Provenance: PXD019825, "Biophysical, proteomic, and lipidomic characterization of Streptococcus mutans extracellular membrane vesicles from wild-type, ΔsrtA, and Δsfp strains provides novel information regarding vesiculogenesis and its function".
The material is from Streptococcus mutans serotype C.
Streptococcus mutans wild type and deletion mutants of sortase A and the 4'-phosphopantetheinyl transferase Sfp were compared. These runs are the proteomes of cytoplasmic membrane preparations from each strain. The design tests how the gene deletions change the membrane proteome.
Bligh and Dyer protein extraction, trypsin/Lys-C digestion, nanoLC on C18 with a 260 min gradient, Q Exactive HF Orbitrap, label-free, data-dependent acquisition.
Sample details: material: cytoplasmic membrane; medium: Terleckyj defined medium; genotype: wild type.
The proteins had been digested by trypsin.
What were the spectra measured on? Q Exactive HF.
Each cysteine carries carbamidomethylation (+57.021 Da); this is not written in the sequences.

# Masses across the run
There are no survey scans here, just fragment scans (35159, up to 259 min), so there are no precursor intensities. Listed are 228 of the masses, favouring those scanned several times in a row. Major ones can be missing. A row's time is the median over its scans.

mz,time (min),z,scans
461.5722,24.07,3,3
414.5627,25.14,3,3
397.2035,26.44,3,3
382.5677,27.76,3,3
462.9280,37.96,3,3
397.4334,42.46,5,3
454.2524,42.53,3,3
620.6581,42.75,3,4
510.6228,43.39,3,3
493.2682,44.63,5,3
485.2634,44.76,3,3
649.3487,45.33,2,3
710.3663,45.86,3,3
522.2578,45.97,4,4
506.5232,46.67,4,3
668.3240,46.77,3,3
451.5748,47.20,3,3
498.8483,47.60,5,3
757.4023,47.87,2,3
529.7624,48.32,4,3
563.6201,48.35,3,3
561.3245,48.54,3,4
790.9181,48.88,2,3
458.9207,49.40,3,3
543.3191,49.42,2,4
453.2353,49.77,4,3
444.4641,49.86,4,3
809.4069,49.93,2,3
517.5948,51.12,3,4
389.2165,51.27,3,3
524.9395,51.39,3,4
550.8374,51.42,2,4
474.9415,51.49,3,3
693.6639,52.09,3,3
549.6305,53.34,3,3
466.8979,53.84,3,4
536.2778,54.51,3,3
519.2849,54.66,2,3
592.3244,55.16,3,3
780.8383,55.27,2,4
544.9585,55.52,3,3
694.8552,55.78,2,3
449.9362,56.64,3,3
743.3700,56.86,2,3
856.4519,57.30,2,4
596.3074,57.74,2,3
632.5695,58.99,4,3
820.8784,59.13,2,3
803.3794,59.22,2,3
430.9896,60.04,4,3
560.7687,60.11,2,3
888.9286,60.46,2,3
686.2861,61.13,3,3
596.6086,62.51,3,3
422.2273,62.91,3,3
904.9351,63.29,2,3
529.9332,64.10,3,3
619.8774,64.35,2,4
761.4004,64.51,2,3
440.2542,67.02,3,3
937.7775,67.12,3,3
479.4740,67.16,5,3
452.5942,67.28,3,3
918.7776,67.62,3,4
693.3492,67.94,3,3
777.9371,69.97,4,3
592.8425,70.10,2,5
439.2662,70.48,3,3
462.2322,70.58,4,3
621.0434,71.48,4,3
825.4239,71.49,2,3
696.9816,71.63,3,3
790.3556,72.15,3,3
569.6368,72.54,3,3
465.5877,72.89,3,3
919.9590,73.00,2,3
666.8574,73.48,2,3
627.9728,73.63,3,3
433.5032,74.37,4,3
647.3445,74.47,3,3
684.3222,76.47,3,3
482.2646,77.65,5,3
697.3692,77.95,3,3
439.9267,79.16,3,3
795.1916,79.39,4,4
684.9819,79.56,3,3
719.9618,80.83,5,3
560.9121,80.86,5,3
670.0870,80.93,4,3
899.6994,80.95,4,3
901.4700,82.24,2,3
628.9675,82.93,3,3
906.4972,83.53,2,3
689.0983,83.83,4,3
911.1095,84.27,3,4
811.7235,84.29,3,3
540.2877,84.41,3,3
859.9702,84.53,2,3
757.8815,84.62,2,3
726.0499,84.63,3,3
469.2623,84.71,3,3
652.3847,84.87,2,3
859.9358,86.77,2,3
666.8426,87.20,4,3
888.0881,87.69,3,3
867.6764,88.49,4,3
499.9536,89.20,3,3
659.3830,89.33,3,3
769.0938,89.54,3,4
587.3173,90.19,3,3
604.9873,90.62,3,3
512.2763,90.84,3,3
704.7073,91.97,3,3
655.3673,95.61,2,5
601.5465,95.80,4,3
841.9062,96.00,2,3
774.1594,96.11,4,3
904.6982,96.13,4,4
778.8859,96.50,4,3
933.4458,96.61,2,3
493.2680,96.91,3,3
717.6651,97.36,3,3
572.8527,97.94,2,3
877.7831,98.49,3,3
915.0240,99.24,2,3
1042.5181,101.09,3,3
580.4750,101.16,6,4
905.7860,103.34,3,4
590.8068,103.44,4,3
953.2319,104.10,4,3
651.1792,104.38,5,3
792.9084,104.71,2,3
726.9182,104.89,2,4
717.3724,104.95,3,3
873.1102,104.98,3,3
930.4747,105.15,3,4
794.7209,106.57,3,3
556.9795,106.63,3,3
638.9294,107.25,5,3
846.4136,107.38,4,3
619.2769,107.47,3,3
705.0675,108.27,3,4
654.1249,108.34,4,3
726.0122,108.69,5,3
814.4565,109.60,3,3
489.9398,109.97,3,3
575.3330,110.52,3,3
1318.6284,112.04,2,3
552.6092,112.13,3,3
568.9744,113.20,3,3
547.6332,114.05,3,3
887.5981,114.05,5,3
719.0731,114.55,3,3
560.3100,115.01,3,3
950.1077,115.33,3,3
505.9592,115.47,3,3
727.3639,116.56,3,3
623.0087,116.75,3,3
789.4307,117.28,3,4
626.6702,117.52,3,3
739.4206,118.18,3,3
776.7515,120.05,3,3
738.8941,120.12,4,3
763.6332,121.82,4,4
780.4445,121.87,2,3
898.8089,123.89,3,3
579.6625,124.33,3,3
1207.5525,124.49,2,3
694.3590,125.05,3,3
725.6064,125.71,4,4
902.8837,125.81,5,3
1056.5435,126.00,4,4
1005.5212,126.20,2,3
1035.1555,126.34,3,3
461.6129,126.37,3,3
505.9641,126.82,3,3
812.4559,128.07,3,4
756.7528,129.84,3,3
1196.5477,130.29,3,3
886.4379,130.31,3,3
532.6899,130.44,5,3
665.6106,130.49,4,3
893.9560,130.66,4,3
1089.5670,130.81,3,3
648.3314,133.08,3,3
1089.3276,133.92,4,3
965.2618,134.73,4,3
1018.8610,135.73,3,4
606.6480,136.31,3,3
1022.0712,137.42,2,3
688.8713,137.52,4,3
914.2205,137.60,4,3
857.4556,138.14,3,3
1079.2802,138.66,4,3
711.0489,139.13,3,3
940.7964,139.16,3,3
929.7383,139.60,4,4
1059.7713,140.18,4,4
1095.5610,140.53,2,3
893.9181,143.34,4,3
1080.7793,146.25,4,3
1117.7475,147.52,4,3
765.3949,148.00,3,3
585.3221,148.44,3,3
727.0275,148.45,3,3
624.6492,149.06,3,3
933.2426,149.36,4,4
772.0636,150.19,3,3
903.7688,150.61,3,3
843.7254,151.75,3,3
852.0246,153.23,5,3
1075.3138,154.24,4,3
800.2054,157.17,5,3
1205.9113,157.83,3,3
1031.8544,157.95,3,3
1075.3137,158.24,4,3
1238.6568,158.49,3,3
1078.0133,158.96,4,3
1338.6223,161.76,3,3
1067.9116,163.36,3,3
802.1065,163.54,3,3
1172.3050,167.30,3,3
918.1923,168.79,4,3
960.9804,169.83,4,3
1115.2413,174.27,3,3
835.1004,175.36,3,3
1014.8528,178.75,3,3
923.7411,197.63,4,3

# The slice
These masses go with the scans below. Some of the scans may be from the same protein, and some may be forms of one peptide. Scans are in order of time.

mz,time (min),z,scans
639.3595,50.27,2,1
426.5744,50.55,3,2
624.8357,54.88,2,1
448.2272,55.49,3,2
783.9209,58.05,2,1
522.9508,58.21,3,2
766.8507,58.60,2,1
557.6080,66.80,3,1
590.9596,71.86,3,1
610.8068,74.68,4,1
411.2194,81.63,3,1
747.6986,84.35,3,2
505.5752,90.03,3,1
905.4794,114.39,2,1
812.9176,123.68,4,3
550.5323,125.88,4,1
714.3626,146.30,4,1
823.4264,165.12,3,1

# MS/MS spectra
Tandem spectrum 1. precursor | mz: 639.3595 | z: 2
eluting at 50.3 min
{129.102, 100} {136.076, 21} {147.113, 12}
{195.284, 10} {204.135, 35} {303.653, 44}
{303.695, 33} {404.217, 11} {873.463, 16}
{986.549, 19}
Marked peaks:
y1-H2O 129.10
y2 204.14
Y immonium 136.08
y9 986.55
y8 873.46
y1 147.11
y4 404.22
Shortlist:
1. KYIDQLLAEGK (confidence 0.99)
Protein: Glutamate--tRNA ligase (gltX, Q8DVX9)

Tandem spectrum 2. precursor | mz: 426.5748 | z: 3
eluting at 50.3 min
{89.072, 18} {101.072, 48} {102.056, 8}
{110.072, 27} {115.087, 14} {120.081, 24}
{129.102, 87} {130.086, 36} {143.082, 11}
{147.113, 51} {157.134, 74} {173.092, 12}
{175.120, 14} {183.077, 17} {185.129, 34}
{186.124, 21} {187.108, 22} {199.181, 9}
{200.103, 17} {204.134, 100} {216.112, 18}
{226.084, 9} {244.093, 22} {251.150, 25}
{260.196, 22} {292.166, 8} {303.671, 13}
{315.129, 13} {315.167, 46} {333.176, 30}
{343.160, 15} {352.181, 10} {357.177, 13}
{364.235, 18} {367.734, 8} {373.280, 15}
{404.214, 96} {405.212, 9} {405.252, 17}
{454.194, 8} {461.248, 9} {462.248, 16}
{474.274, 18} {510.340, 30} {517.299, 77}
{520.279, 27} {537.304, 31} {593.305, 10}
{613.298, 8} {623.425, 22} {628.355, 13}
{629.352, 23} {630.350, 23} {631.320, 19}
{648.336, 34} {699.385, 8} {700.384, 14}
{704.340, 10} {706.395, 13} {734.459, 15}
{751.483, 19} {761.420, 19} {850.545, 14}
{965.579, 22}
Same neutral mass as scan 1, in a different charge state and at about the same time. Shared peaks include that scan's y1, y2 and y4.
Marked peaks:
y2 204.13
y4 404.21
y1-H2O 129.10
y5 517.30
y1 147.11
Q immonium 101.07
y3-H2O 315.17
y1-NH3 130.09
b5 648.34
y3 333.18
b4 520.28
y2-NH3 187.11
y2-H2O 186.12
b6 761.42
b3 405.25
IDQ internal 357.18
E immonium 102.06
b2 292.17
Shortlist:
1. KYIDQLLAEGK (confidence 0.99)
Protein: Glutamate--tRNA ligase (gltX, Q8DVX9)
Probably mixed in: LAQDVQLHLLK (3+, m/z 426.59): b2 185.13, y2 260.20, y3 373.28, y4 510.34, y5 623.43, y6 751.48, y8 965.58

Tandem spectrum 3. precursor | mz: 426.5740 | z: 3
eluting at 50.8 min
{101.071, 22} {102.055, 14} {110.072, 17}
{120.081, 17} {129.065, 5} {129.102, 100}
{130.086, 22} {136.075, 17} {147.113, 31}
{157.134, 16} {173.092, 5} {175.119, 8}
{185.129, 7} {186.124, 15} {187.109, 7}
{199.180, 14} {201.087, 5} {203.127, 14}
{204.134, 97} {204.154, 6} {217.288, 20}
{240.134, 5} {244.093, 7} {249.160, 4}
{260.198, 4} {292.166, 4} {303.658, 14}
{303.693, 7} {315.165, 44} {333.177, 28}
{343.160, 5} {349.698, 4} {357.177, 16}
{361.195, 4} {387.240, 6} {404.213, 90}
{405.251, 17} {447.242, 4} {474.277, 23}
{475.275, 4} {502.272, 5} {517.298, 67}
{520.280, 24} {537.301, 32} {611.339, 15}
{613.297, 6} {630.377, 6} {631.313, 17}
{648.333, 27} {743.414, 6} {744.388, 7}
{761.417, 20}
Same precursor as scan 2. Shared peaks include scan 2's b4, b5, b6, y1, y2, y3, y4 and y5.
Marked peaks:
y1-H2O 129.10
y2 204.13
y4 404.21
y5 517.30
y3-H2O 315.17
y1 147.11
y3 333.18
b5 648.33
b4 520.28
Q immonium 101.07
y1-NH3 130.09
b6 761.42
Y immonium 136.08
b5-NH3 631.31
b3 405.25
LA-CO internal 157.13
IDQ internal 357.18
y2-H2O 186.12
b3^2 203.13
E immonium 102.06
b6-NH3 744.39
DQ internal 244.09
LA internal 185.13
y2-NH3 187.11
b3-H2O 387.24
y6 630.38
b6-H2O 743.41
AE-CO internal 173.09
AE internal 201.09
b4-H2O 502.27
b2 292.17
Shortlist:
1. KYIDQLLAEGK (confidence 0.99)
Protein: Glutamate--tRNA ligase (gltX, Q8DVX9)

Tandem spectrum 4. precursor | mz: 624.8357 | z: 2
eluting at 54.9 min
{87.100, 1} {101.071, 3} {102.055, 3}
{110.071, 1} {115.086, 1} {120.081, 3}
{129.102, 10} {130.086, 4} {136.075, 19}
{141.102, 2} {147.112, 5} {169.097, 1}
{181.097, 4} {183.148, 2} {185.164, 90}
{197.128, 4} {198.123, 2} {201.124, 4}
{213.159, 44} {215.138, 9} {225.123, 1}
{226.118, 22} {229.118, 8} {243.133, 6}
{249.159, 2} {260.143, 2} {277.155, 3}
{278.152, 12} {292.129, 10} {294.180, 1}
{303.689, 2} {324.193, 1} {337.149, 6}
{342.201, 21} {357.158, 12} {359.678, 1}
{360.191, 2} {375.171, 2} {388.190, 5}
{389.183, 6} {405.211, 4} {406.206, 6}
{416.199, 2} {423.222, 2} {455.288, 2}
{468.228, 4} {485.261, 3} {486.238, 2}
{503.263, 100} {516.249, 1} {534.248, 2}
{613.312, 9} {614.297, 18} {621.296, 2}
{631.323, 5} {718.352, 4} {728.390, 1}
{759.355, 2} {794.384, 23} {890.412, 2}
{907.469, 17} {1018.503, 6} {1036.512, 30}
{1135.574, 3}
Marked peaks:
y4 503.26
a2 185.16
b2 213.16
y8 1036.51
y6 794.38
QP internal 226.12
b3 342.20
Y immonium 136.08
y5-NH3 614.30
y7 907.47
y2 278.15
PQM internal 357.16
y1-H2O 129.10
YQ internal 292.13
EL-CO internal 215.14
VE internal 229.12
y8-H2O 1018.50
EL internal 243.13
y3-NH3 389.18
y1 147.11
y5 631.32
LYQ internal 405.21
y1-NH3 130.09
VE-CO internal 201.12
Q immonium 101.07
y9 1135.57
E immonium 102.06
LY internal 277.16
b4 455.29
y4-NH3 486.24
QP-CO internal 198.12
LY-CO internal 249.16
y2-H2O 260.14
b3-H2O 324.19
b6-H2O 728.39
EL-H2O internal 225.12
Shortlist:
1. LVELYQPQMK (confidence 0.99)
Protein: Glutamate--tRNA ligase (gltX, Q8DVX9)

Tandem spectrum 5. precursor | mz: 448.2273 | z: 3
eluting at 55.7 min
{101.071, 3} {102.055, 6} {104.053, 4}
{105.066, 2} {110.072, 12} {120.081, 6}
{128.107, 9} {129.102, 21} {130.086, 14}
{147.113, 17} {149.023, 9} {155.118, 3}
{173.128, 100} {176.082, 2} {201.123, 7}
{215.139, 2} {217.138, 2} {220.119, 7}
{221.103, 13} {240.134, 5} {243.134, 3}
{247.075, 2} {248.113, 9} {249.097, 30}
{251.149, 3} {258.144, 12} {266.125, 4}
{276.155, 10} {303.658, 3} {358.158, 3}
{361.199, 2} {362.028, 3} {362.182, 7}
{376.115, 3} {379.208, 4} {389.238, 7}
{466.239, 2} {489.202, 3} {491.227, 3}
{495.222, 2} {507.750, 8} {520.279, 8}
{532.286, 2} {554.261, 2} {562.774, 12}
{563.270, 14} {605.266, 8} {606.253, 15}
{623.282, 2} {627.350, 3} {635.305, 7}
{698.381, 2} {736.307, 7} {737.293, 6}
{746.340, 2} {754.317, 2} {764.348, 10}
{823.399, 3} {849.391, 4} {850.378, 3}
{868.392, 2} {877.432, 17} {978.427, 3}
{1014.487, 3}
Marked peaks:
a2 173.13
y1-H2O 129.10
y7 877.43
y1 147.11
y1-NH3 130.09
y9-NH3^2 563.27
y9-H2O^2 562.77
y2-H2O 258.14
H immonium 110.07
y2 276.16
y6 764.35
y8^2 507.75
y4 520.28
b2 201.12
y5 635.31
y3 389.24
E immonium 102.06
QH internal 266.13
M immonium 104.05
IQH internal 379.21
LE internal 243.13
LEDM internal 489.20
LED internal 358.16
b7 823.40
HL internal 251.15
y8 1014.49
Q immonium 101.07
EDM internal 376.12
y6-H2O 746.34
LE-CO internal 215.14
b4 466.24
DM internal 247.08
HLED internal 495.22
Shortlist:
1. SIQHLEDMLEK (confidence 0.99)
Protein: Glutamate--tRNA ligase (gltX, Q8DVX9)

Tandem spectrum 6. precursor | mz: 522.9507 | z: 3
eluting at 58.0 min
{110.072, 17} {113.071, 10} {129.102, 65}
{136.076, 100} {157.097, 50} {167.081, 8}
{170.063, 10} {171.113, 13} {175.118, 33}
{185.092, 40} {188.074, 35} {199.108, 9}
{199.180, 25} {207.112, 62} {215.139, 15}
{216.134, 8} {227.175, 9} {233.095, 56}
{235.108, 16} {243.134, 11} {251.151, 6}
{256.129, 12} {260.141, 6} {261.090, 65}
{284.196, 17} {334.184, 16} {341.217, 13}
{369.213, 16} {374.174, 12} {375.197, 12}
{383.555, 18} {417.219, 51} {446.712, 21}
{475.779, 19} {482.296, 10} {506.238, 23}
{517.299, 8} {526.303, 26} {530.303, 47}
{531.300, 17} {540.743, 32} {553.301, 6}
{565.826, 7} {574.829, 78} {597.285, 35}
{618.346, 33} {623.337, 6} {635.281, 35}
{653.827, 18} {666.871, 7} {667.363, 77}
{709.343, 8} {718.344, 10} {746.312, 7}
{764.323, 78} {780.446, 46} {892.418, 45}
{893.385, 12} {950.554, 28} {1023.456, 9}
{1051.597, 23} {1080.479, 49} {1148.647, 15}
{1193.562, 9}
Marked peaks:
Y immonium 136.08
y11^2 574.83
y6 667.36
a2 207.11
y4 417.22
PS-CO internal 157.10
y5 530.30
y7 780.45
PS internal 185.09
y12^2 618.35
y1 175.12
y9 950.55
y10^2 526.30
LL-CO internal 199.18
y10 1051.60
y9^2 475.78
H immonium 110.07
GLL internal 284.20
PTGL internal 369.21
y6^2 334.18
b2 235.11
y11 1148.65
GL internal 171.11
APS internal 256.13
PTGLL internal 482.30
PT internal 199.11
LL internal 227.18
PS-H2O internal 167.08
y10-H2O^2 517.30
y13^2 666.87
y11-H2O^2 565.83
PSPTGL internal 553.30
LH internal 251.15
Shortlist:
1. YAPSPTGLLHIGNAR (confidence 0.99)
Protein: Glutamate--tRNA ligase (gltX, Q8DVX9)
Probably mixed in: MELLGMKEEMAER (3+, m/z 522.92): b2 261.09, b3 374.17, y3 375.20, y4 506.24, y5 635.28, y6 764.32, y7 892.42, y8 1023.46, y9 1080.48, y10 1193.56

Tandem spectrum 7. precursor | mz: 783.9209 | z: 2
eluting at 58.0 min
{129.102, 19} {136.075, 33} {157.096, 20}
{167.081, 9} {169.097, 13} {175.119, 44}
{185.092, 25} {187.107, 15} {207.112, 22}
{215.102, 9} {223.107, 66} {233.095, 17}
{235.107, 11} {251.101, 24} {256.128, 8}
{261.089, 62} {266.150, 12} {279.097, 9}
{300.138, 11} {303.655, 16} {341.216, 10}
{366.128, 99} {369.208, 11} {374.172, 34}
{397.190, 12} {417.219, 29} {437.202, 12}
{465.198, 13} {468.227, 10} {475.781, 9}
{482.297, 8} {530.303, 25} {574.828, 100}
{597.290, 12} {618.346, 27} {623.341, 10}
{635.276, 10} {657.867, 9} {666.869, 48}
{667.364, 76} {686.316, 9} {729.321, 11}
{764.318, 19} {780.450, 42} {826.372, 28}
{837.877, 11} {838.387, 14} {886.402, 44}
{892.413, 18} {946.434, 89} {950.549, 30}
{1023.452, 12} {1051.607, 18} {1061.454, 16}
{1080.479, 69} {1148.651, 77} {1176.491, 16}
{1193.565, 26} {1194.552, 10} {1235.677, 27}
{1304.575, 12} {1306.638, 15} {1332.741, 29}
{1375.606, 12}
Same neutral mass as scan 6, at another charge and at about the same time. The peaks in common include that scan's y7, y9, y9^2, y10, y11, y11^2, y12^2 and y13^2.
Marked peaks:
y11^2 574.83
y11 1148.65
y6 667.36
y13^2 666.87
y1 175.12
y7 780.45
Y immonium 136.08
y9 950.55
y13 1332.74
y4 417.22
y12 1235.68
y12^2 618.35
y5 530.30
a2 207.11
y10 1051.61
b2 235.11
y13-H2O^2 657.87
y9^2 475.78
APS internal 256.13
PTGLL internal 482.30
Shortlist:
1. YAPSPTGLLHIGNAR (confidence 0.99)
Protein: Glutamate--tRNA ligase (gltX, Q8DVX9)

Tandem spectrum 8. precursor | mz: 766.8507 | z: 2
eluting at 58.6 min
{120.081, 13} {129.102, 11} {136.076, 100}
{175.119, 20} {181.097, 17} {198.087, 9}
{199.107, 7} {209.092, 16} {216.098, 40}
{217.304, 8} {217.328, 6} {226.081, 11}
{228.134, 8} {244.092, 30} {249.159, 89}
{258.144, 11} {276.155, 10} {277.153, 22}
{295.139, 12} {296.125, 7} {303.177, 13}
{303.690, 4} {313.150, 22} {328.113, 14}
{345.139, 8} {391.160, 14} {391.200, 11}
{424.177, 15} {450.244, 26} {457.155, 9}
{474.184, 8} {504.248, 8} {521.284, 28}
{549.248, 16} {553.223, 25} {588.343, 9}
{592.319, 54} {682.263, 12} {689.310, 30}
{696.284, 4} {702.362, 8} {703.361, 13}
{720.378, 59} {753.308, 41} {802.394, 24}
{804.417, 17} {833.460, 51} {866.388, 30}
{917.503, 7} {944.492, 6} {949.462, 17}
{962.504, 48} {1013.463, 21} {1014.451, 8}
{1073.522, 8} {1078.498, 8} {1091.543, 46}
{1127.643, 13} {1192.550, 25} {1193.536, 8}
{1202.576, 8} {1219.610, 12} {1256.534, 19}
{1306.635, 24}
Marked peaks:
Y immonium 136.08
a2 249.16
y7 753.31
y7-CH4SO 689.31
y8 866.39
y11-CH4SO 1192.55
y8-CH4SO 802.39
b2 277.15
y9 1013.46
y11 1256.53
y9-CH4SO 949.46
y5 549.25
NEF internal 391.16
F immonium 120.08
y1-H2O 129.10
y2-H2O 258.14
b3 391.20
y2 276.16
b11-CH4SO 1193.54
y10-CH4SO 1078.50
y6 696.28
Shortlist:
1. YINEFLGM(ox)SADEK (confidence 0.99)
Protein: Glutamate--tRNA ligase (gltX, Q8DVX9)
Probably mixed in: EPSQEELQAAFQR (2+, m/z 766.87): y1 175.12, y2 303.18, y3 450.24, y4 521.28, y5 592.32, y6 720.38, y7 833.46, y8 962.50, y9 1091.54, y11 1306.64

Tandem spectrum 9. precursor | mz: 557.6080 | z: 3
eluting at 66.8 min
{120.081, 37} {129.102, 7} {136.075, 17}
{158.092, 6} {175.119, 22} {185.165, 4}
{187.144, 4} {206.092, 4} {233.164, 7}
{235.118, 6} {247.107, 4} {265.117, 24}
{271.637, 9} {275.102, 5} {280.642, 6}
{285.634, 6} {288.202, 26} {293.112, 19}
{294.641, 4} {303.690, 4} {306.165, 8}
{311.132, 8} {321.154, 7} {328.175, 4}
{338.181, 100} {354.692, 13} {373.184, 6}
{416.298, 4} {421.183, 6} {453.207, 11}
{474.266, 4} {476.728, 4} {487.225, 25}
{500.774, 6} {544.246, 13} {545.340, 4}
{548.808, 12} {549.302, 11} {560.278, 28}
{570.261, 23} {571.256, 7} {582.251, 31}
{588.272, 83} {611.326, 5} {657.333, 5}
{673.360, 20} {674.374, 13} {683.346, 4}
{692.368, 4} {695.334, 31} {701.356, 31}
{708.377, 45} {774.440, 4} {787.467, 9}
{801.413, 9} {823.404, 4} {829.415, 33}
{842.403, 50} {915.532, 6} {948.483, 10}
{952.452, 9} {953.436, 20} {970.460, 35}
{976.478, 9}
Marked peaks:
y2 338.18
b5 588.27
y6 842.40
F immonium 120.08
y7 970.46
b7 829.42
y4 582.25
y5 695.33
b6 701.36
a5 560.28
b4 487.23
b5-H2O 570.26
y1 175.12
a6 673.36
y7-NH3 953.44
Y immonium 136.08
y3 453.21
a8 948.48
b8 976.48
y7-H2O 952.45
y2-NH3 321.15
b5-H2O^2 285.63
b3 373.18
y1-NH3 158.09
y7-H2O^2 476.73
b5^2 294.64
b6-H2O 683.35
Shortlist:
1. RDTNTLQFIEDYR (confidence 0.99)
Protein: Glutamate--tRNA ligase (gltX, Q8DVX9)

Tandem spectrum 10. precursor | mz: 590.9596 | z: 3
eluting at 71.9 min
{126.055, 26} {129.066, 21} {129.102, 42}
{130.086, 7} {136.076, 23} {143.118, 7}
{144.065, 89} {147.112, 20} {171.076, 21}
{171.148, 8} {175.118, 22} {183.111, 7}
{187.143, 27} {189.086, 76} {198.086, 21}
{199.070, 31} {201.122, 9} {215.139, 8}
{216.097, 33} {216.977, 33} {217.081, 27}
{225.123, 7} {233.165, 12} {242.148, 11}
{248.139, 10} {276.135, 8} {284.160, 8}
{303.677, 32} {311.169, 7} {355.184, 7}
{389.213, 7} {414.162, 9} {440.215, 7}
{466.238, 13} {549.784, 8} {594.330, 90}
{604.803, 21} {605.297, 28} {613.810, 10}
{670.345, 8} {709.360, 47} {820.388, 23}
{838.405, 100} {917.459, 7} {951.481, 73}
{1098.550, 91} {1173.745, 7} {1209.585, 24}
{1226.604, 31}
Marked peaks:
y6 838.41
y8 1098.55
y4 594.33
a2 189.09
y7 951.48
y5 709.36
y1-H2O 129.10
TN internal 216.10
b2-H2O 199.07
y9 1226.60
y9-NH3^2 605.30
TL-CO internal 187.14
b2 217.08
y9-NH3 1209.59
b7 820.39
Y immonium 136.08
TN-H2O internal 198.09
y9-H2O^2 604.80
y1 147.11
LQ internal 242.15
QF-CO internal 248.14
y9^2 613.81
b4-H2O 414.16
QF internal 276.14
y10^2 670.35
TL internal 215.14
y8^2 549.78
y1-NH3 130.09
y5^2 355.18
Shortlist:
1. DTNTLQFIEDYRQK (confidence 0.99)
Protein: Glutamate--tRNA ligase (gltX, Q8DVX9)

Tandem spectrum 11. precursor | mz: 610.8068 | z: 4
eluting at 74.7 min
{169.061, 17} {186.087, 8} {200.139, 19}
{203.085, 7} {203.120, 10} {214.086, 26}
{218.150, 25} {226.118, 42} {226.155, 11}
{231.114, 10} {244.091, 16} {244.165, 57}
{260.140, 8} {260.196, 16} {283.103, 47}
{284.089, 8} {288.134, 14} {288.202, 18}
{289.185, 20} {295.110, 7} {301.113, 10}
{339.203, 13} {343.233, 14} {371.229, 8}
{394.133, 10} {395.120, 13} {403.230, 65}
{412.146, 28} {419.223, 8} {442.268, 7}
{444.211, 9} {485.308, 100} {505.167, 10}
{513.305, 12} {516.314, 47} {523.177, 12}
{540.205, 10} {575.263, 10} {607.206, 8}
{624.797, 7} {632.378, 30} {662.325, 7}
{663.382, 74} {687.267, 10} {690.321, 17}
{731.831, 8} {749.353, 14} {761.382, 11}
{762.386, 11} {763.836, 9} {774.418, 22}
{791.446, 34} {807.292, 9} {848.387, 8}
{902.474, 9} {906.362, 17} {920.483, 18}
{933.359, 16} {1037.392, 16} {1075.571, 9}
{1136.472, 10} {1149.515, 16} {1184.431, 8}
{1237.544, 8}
Marked peaks:
y4 485.31
y5 632.38
b2 200.14
y2 260.20
b5 513.31
y9 1075.57
b11 1237.54
y3-NH3 371.23
b15^2 848.39
b4 442.27
Shortlist:
1. AKLEAMSDEDFKSENIFPQIK (confidence 0.90)
Protein: Glutamate--tRNA ligase (gltX, Q8DVX9)

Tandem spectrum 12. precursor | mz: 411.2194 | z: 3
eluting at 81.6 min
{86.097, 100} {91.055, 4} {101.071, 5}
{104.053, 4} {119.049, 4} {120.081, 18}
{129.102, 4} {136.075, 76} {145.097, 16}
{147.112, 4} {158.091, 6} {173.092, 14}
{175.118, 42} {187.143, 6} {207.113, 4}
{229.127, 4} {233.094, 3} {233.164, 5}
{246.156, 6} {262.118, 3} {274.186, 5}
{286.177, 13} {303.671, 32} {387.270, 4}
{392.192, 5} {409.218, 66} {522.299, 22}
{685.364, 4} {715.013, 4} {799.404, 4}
Marked peaks:
L/I immonium 86.10
Y immonium 136.08
y3 409.22
y1 175.12
y4 522.30
F immonium 120.08
a2 145.10
b2 173.09
b3 286.18
y2 246.16
y1-NH3 158.09
y3-NH3 392.19
y2-NH3 229.13
y6 799.40
y5 685.36
FN internal 262.12
Shortlist:
1. TALFNYLYAR (confidence 0.99)
Protein: Glutamate--tRNA ligase (gltX, Q8DVX9)

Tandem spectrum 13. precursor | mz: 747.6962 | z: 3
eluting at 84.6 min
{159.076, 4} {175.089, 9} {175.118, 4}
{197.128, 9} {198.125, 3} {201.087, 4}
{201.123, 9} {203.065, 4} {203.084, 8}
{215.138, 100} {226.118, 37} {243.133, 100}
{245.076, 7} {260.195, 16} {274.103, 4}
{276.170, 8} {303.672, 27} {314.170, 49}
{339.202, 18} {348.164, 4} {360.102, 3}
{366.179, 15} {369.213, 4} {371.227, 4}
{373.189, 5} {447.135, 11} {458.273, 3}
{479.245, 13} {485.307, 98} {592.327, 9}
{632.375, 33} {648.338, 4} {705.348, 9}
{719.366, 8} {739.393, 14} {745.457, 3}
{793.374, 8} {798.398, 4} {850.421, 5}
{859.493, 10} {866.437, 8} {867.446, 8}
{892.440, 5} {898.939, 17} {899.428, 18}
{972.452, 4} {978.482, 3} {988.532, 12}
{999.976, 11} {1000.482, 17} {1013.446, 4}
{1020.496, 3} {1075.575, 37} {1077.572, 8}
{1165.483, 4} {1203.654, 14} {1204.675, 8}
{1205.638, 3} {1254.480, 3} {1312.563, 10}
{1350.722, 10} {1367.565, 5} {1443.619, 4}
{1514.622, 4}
Relative to scan 11, the neutral mass is about 199.13 Da lighter. Recurring here: scan 11's y2, y4, y5 and y9. Moved by the same mass: scan 11's b4 to 243.13 (b2 here), b5 to 314.17 (b3 here).
Marked peaks:
b2 243.13
a2 215.14
y4 485.31
b3 314.17
PQ internal 226.12
y9 1075.58
y5 632.38
PQI internal 339.20
y17^2+i 1000.48
y15^2 898.94
y2 260.20
y10 1203.65
y8 988.53
y17^2 999.98
SDED internal 447.14
y7 859.49
y11 1350.72
AM-CO internal 175.09
FK internal 276.17
AM internal 203.08
DE internal 245.08
FPQ internal 373.19
y3-NH3 371.23
EA internal 201.09
SD internal 203.07
DED internal 360.10
y6 745.46
PQ-CO internal 198.13
Shortlist:
1. LEAMSDEDFKSENIFPQIK (confidence 0.99)
Protein: Glutamate--tRNA ligase (gltX, Q8DVX9)

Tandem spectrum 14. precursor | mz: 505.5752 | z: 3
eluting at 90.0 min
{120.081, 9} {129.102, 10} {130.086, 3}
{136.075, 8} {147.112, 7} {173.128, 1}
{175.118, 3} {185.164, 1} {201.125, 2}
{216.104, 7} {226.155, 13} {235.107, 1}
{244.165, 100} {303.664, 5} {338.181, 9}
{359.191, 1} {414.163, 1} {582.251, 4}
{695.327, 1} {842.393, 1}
Relative to scan 9, this peptide measures about 156.10 Da lighter. The peaks in common include that scan's y1, y2, y4, y5 and y6.
Marked peaks:
F immonium 120.08
y2 338.18
Y immonium 136.08
y4 582.25
y1 175.12
y6 842.39
y5 695.33
b4-H2O 414.16
Shortlist:
1. DTNTLQFIEDYR (confidence 0.90)
Protein: Glutamate--tRNA ligase (gltX, Q8DVX9)

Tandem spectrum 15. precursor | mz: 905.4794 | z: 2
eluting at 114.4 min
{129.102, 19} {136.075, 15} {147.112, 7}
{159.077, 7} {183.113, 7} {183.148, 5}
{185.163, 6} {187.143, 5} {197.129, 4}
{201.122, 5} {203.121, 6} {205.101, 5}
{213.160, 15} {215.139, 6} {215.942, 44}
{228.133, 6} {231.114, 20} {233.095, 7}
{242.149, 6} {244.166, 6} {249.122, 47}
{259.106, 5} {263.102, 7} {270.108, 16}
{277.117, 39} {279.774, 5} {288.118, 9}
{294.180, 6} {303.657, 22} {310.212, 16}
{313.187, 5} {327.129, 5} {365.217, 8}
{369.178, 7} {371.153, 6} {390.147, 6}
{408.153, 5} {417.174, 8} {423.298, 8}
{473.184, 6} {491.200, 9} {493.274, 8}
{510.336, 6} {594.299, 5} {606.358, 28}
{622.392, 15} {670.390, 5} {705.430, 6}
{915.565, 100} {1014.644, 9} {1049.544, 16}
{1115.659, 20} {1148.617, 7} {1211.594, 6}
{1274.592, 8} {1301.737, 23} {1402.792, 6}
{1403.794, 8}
Marked peaks:
y8 915.57
a2 249.12
b2 277.12
y5 606.36
y12 1301.74
y1-H2O 129.10
VPI internal 310.21
TGE-H2O internal 270.11
IV internal 213.16
PIVLQA internal 622.39
b4-H2O 491.20
TGE internal 288.12
y9 1014.64
y13+i 1403.79
PIVL internal 423.30
y3 365.22
y4 493.27
TV-H2O internal 183.11
TG internal 159.08
MT internal 233.10
y1 147.11
b3-H2O 390.15
y13 1402.79
IV-CO internal 185.16
y6 705.43
y2 294.18
LQ internal 242.15
MT-CO internal 205.10
b3 408.15
TV internal 201.12
LQA internal 313.19
b2-H2O 259.11
VP internal 197.13
Shortlist:
1. EFMTGETVPIVLQAFK (confidence 0.99)
Protein: a variant or close relative of Glutamate--tRNA ligase (gltX, Q8DVX9)

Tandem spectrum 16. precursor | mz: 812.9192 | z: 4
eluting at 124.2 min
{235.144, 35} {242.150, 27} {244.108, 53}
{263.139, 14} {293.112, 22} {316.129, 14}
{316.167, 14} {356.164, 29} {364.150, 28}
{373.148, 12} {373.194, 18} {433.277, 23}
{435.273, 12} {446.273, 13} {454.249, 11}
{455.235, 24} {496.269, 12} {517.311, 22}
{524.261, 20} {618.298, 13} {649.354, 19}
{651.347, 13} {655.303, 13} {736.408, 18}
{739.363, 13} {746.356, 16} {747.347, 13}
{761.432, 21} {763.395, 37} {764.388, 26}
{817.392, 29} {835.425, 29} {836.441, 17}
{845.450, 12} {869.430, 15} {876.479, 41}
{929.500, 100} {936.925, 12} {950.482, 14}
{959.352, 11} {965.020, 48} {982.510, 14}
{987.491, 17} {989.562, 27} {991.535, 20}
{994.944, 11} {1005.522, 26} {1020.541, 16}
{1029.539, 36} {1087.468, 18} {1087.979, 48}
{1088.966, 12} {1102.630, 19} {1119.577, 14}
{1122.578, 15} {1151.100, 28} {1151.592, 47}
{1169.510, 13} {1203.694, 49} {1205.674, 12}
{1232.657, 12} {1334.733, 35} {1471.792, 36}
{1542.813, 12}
Marked peaks:
y17^2 929.50
GW internal 244.11
y11 1203.69
y18^2 965.02
y21^2+i 1151.59
y8 876.48
y7 763.40
y13 1471.79
y19^2 1029.54
VY-CO internal 235.14
y12 1334.73
b3-NH3 356.16
b7-H2O 817.39
YEA internal 364.15
y21^2 1151.10
b2 242.15
y9 989.56
b4-NH3 455.24
y4 433.28
YE internal 293.11
PAFAH internal 524.26
y6 649.35
y13^2 736.41
b3 373.19
y15-H2O^2 836.44
b9-H2O 987.49
y19-H2O^2 1020.54
b6-H2O 746.36
y20^2 1122.58
WE internal 316.13
PAF internal 316.17
VY internal 263.14
b6-NH3 747.35
b5-NH3 618.30
PAFAHM internal 655.30
y14 1542.81
y15^2 845.45
GWE internal 373.15
b4-H2O 454.25
Shortlist:
1. QLMVYEALGWEAPAFAHMTLIINSETGKK (confidence 0.99)
Protein: Glutamate--tRNA ligase (gltX, Q8DVX9)

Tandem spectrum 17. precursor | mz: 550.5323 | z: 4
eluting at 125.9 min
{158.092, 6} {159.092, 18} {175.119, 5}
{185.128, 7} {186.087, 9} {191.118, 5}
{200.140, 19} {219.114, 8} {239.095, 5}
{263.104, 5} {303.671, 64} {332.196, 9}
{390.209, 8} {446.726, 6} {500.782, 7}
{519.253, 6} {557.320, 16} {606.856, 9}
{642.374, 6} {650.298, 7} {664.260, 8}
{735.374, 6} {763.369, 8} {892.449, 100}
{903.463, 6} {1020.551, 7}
Marked peaks:
y8 892.45
AK internal 200.14
b2 186.09
IFA internal 332.20
b6 664.26
y4 390.21
FA internal 219.11
y9 1020.55
AL internal 185.13
a2 158.09
y8^2 446.73
y5 519.25
DF internal 263.10
FA-CO internal 191.12
y1 175.12
Shortlist:
1. NADFDTIFALAKPYLESAGR (confidence 0.90)
Protein: Glutamate--tRNA ligase (gltX, Q8DVX9)

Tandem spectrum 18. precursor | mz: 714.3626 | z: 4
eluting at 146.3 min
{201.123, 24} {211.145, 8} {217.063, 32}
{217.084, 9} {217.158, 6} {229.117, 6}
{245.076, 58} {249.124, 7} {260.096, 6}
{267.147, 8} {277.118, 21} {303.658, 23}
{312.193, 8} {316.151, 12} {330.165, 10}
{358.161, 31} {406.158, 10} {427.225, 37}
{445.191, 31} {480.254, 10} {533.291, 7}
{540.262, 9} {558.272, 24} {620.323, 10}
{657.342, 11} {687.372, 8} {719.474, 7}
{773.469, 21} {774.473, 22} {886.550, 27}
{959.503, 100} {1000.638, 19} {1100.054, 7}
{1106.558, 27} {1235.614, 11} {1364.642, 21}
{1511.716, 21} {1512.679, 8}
Marked peaks:
y8 959.50
DE internal 245.08
IDE internal 358.16
b4 445.19
y9 1106.56
b2 201.12
b5 558.27
y11 1364.64
FE internal 277.12
y12 1511.72
b3 316.15
b6 657.34
y10 1235.61
LTD internal 330.17
y8^2 480.25
y5 620.32
FEE internal 406.16
b5-H2O 540.26
PLT internal 312.19
y4^2 267.15
PLTDLF internal 687.37
PL internal 211.15
FE-CO internal 249.12
y4 533.29
ID internal 229.12
Shortlist:
1. SIDEIVPLTDLFFEEFPELSKEEK (confidence 0.99)
Protein: a variant or close relative of Glutamate--tRNA ligase (gltX, Q8DVX9)

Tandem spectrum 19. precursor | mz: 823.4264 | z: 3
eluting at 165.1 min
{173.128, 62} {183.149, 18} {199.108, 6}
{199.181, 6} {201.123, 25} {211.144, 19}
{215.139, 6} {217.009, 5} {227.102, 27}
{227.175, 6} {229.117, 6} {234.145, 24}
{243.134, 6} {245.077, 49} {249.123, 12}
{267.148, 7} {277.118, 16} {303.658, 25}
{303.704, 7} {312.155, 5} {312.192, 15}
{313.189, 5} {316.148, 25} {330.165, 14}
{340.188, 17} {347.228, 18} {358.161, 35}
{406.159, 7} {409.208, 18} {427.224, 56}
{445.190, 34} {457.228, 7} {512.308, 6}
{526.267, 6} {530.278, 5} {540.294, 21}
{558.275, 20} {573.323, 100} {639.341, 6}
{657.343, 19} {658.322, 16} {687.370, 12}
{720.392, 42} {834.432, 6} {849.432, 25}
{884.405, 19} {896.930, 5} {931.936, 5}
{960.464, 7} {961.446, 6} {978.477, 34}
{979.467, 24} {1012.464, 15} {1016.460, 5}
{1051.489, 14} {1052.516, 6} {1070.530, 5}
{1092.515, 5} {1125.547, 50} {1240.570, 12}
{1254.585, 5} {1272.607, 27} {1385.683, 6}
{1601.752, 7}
Compared with scan 18, the neutral mass is about 386.16 Da lighter. Shared peaks include that scan's b2, b3, b4, b5 and b6. Shifted by that mass: scan 18's y9 to 720.39 (y6 here), y10 to 849.43 (y7 here), y11 to 978.48 (y8 here), y12 to 1125.55 (y9 here).
Marked peaks:
y5 573.32
a2 173.13
y9 1125.55
DE internal 245.08
y6 720.39
IDE internal 358.16
y8 978.48
b4 445.19
y10 1272.61
PE internal 227.10
b3 316.15
y7 849.43
b2 201.12
y2 234.15
b5 558.28
b6 657.34
PL internal 211.14
y3 347.23
PL-CO internal 183.15
PEL internal 340.19
FE internal 277.12
PLT internal 312.19
LTD internal 330.17
FE-CO internal 249.12
PLTDLF internal 687.37
DEIV internal 457.23
FEE internal 406.16
y13 1601.75
y8-H2O 960.46
b6-H2O 639.34
LT internal 215.14
y11 1385.68
PE-CO internal 199.11
EI internal 243.13
y8-NH3 961.45
ID internal 229.12
a5 530.28
LTD-H2O internal 312.16
y10-H2O 1254.59
Shortlist:
1. SIDEIVPLTDLFFEEFPELSK (confidence 0.90)
Protein: a variant or close relative of Glutamate--tRNA ligase (gltX, Q8DVX9)

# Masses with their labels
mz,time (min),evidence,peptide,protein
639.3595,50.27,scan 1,KYIDQLLAEGK,gltX
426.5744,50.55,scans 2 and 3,KYIDQLLAEGK,gltX
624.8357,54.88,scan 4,LVELYQPQMK,gltX
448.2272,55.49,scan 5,SIQHLEDMLEK,gltX
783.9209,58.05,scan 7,YAPSPTGLLHIGNAR,gltX
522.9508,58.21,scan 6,YAPSPTGLLHIGNAR,gltX
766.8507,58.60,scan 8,YINEFLGM(ox)SADEK,gltX
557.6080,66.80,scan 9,RDTNTLQFIEDYR,gltX
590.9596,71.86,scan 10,DTNTLQFIEDYRQK,gltX
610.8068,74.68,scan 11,AKLEAMSDEDFKSENIFPQIK,gltX
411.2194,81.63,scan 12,TALFNYLYAR,gltX
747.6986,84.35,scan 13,LEAMSDEDFKSENIFPQIK,gltX
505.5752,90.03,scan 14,DTNTLQFIEDYR,gltX
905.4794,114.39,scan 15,EFMTGETVPIVLQAFK,a variant or close relative of gltX
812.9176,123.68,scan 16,QLMVYEALGWEAPAFAHMTLIINSETGKK,gltX
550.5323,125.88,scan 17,NADFDTIFALAKPYLESAGR,gltX
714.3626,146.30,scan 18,SIDEIVPLTDLFFEEFPELSKEEK,a variant or close relative of gltX
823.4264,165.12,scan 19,SIDEIVPLTDLFFEEFPELSK,a variant or close relative of gltX

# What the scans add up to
- Scans 1, 2, 3, 4, 5, 6, 7, 8, 9, 10, 11, 12, 13, 14, 15, 16, 17, 18 and 19: 16 peptides of Glutamate--tRNA ligase (gltX, Q8DVX9) or of its close relatives.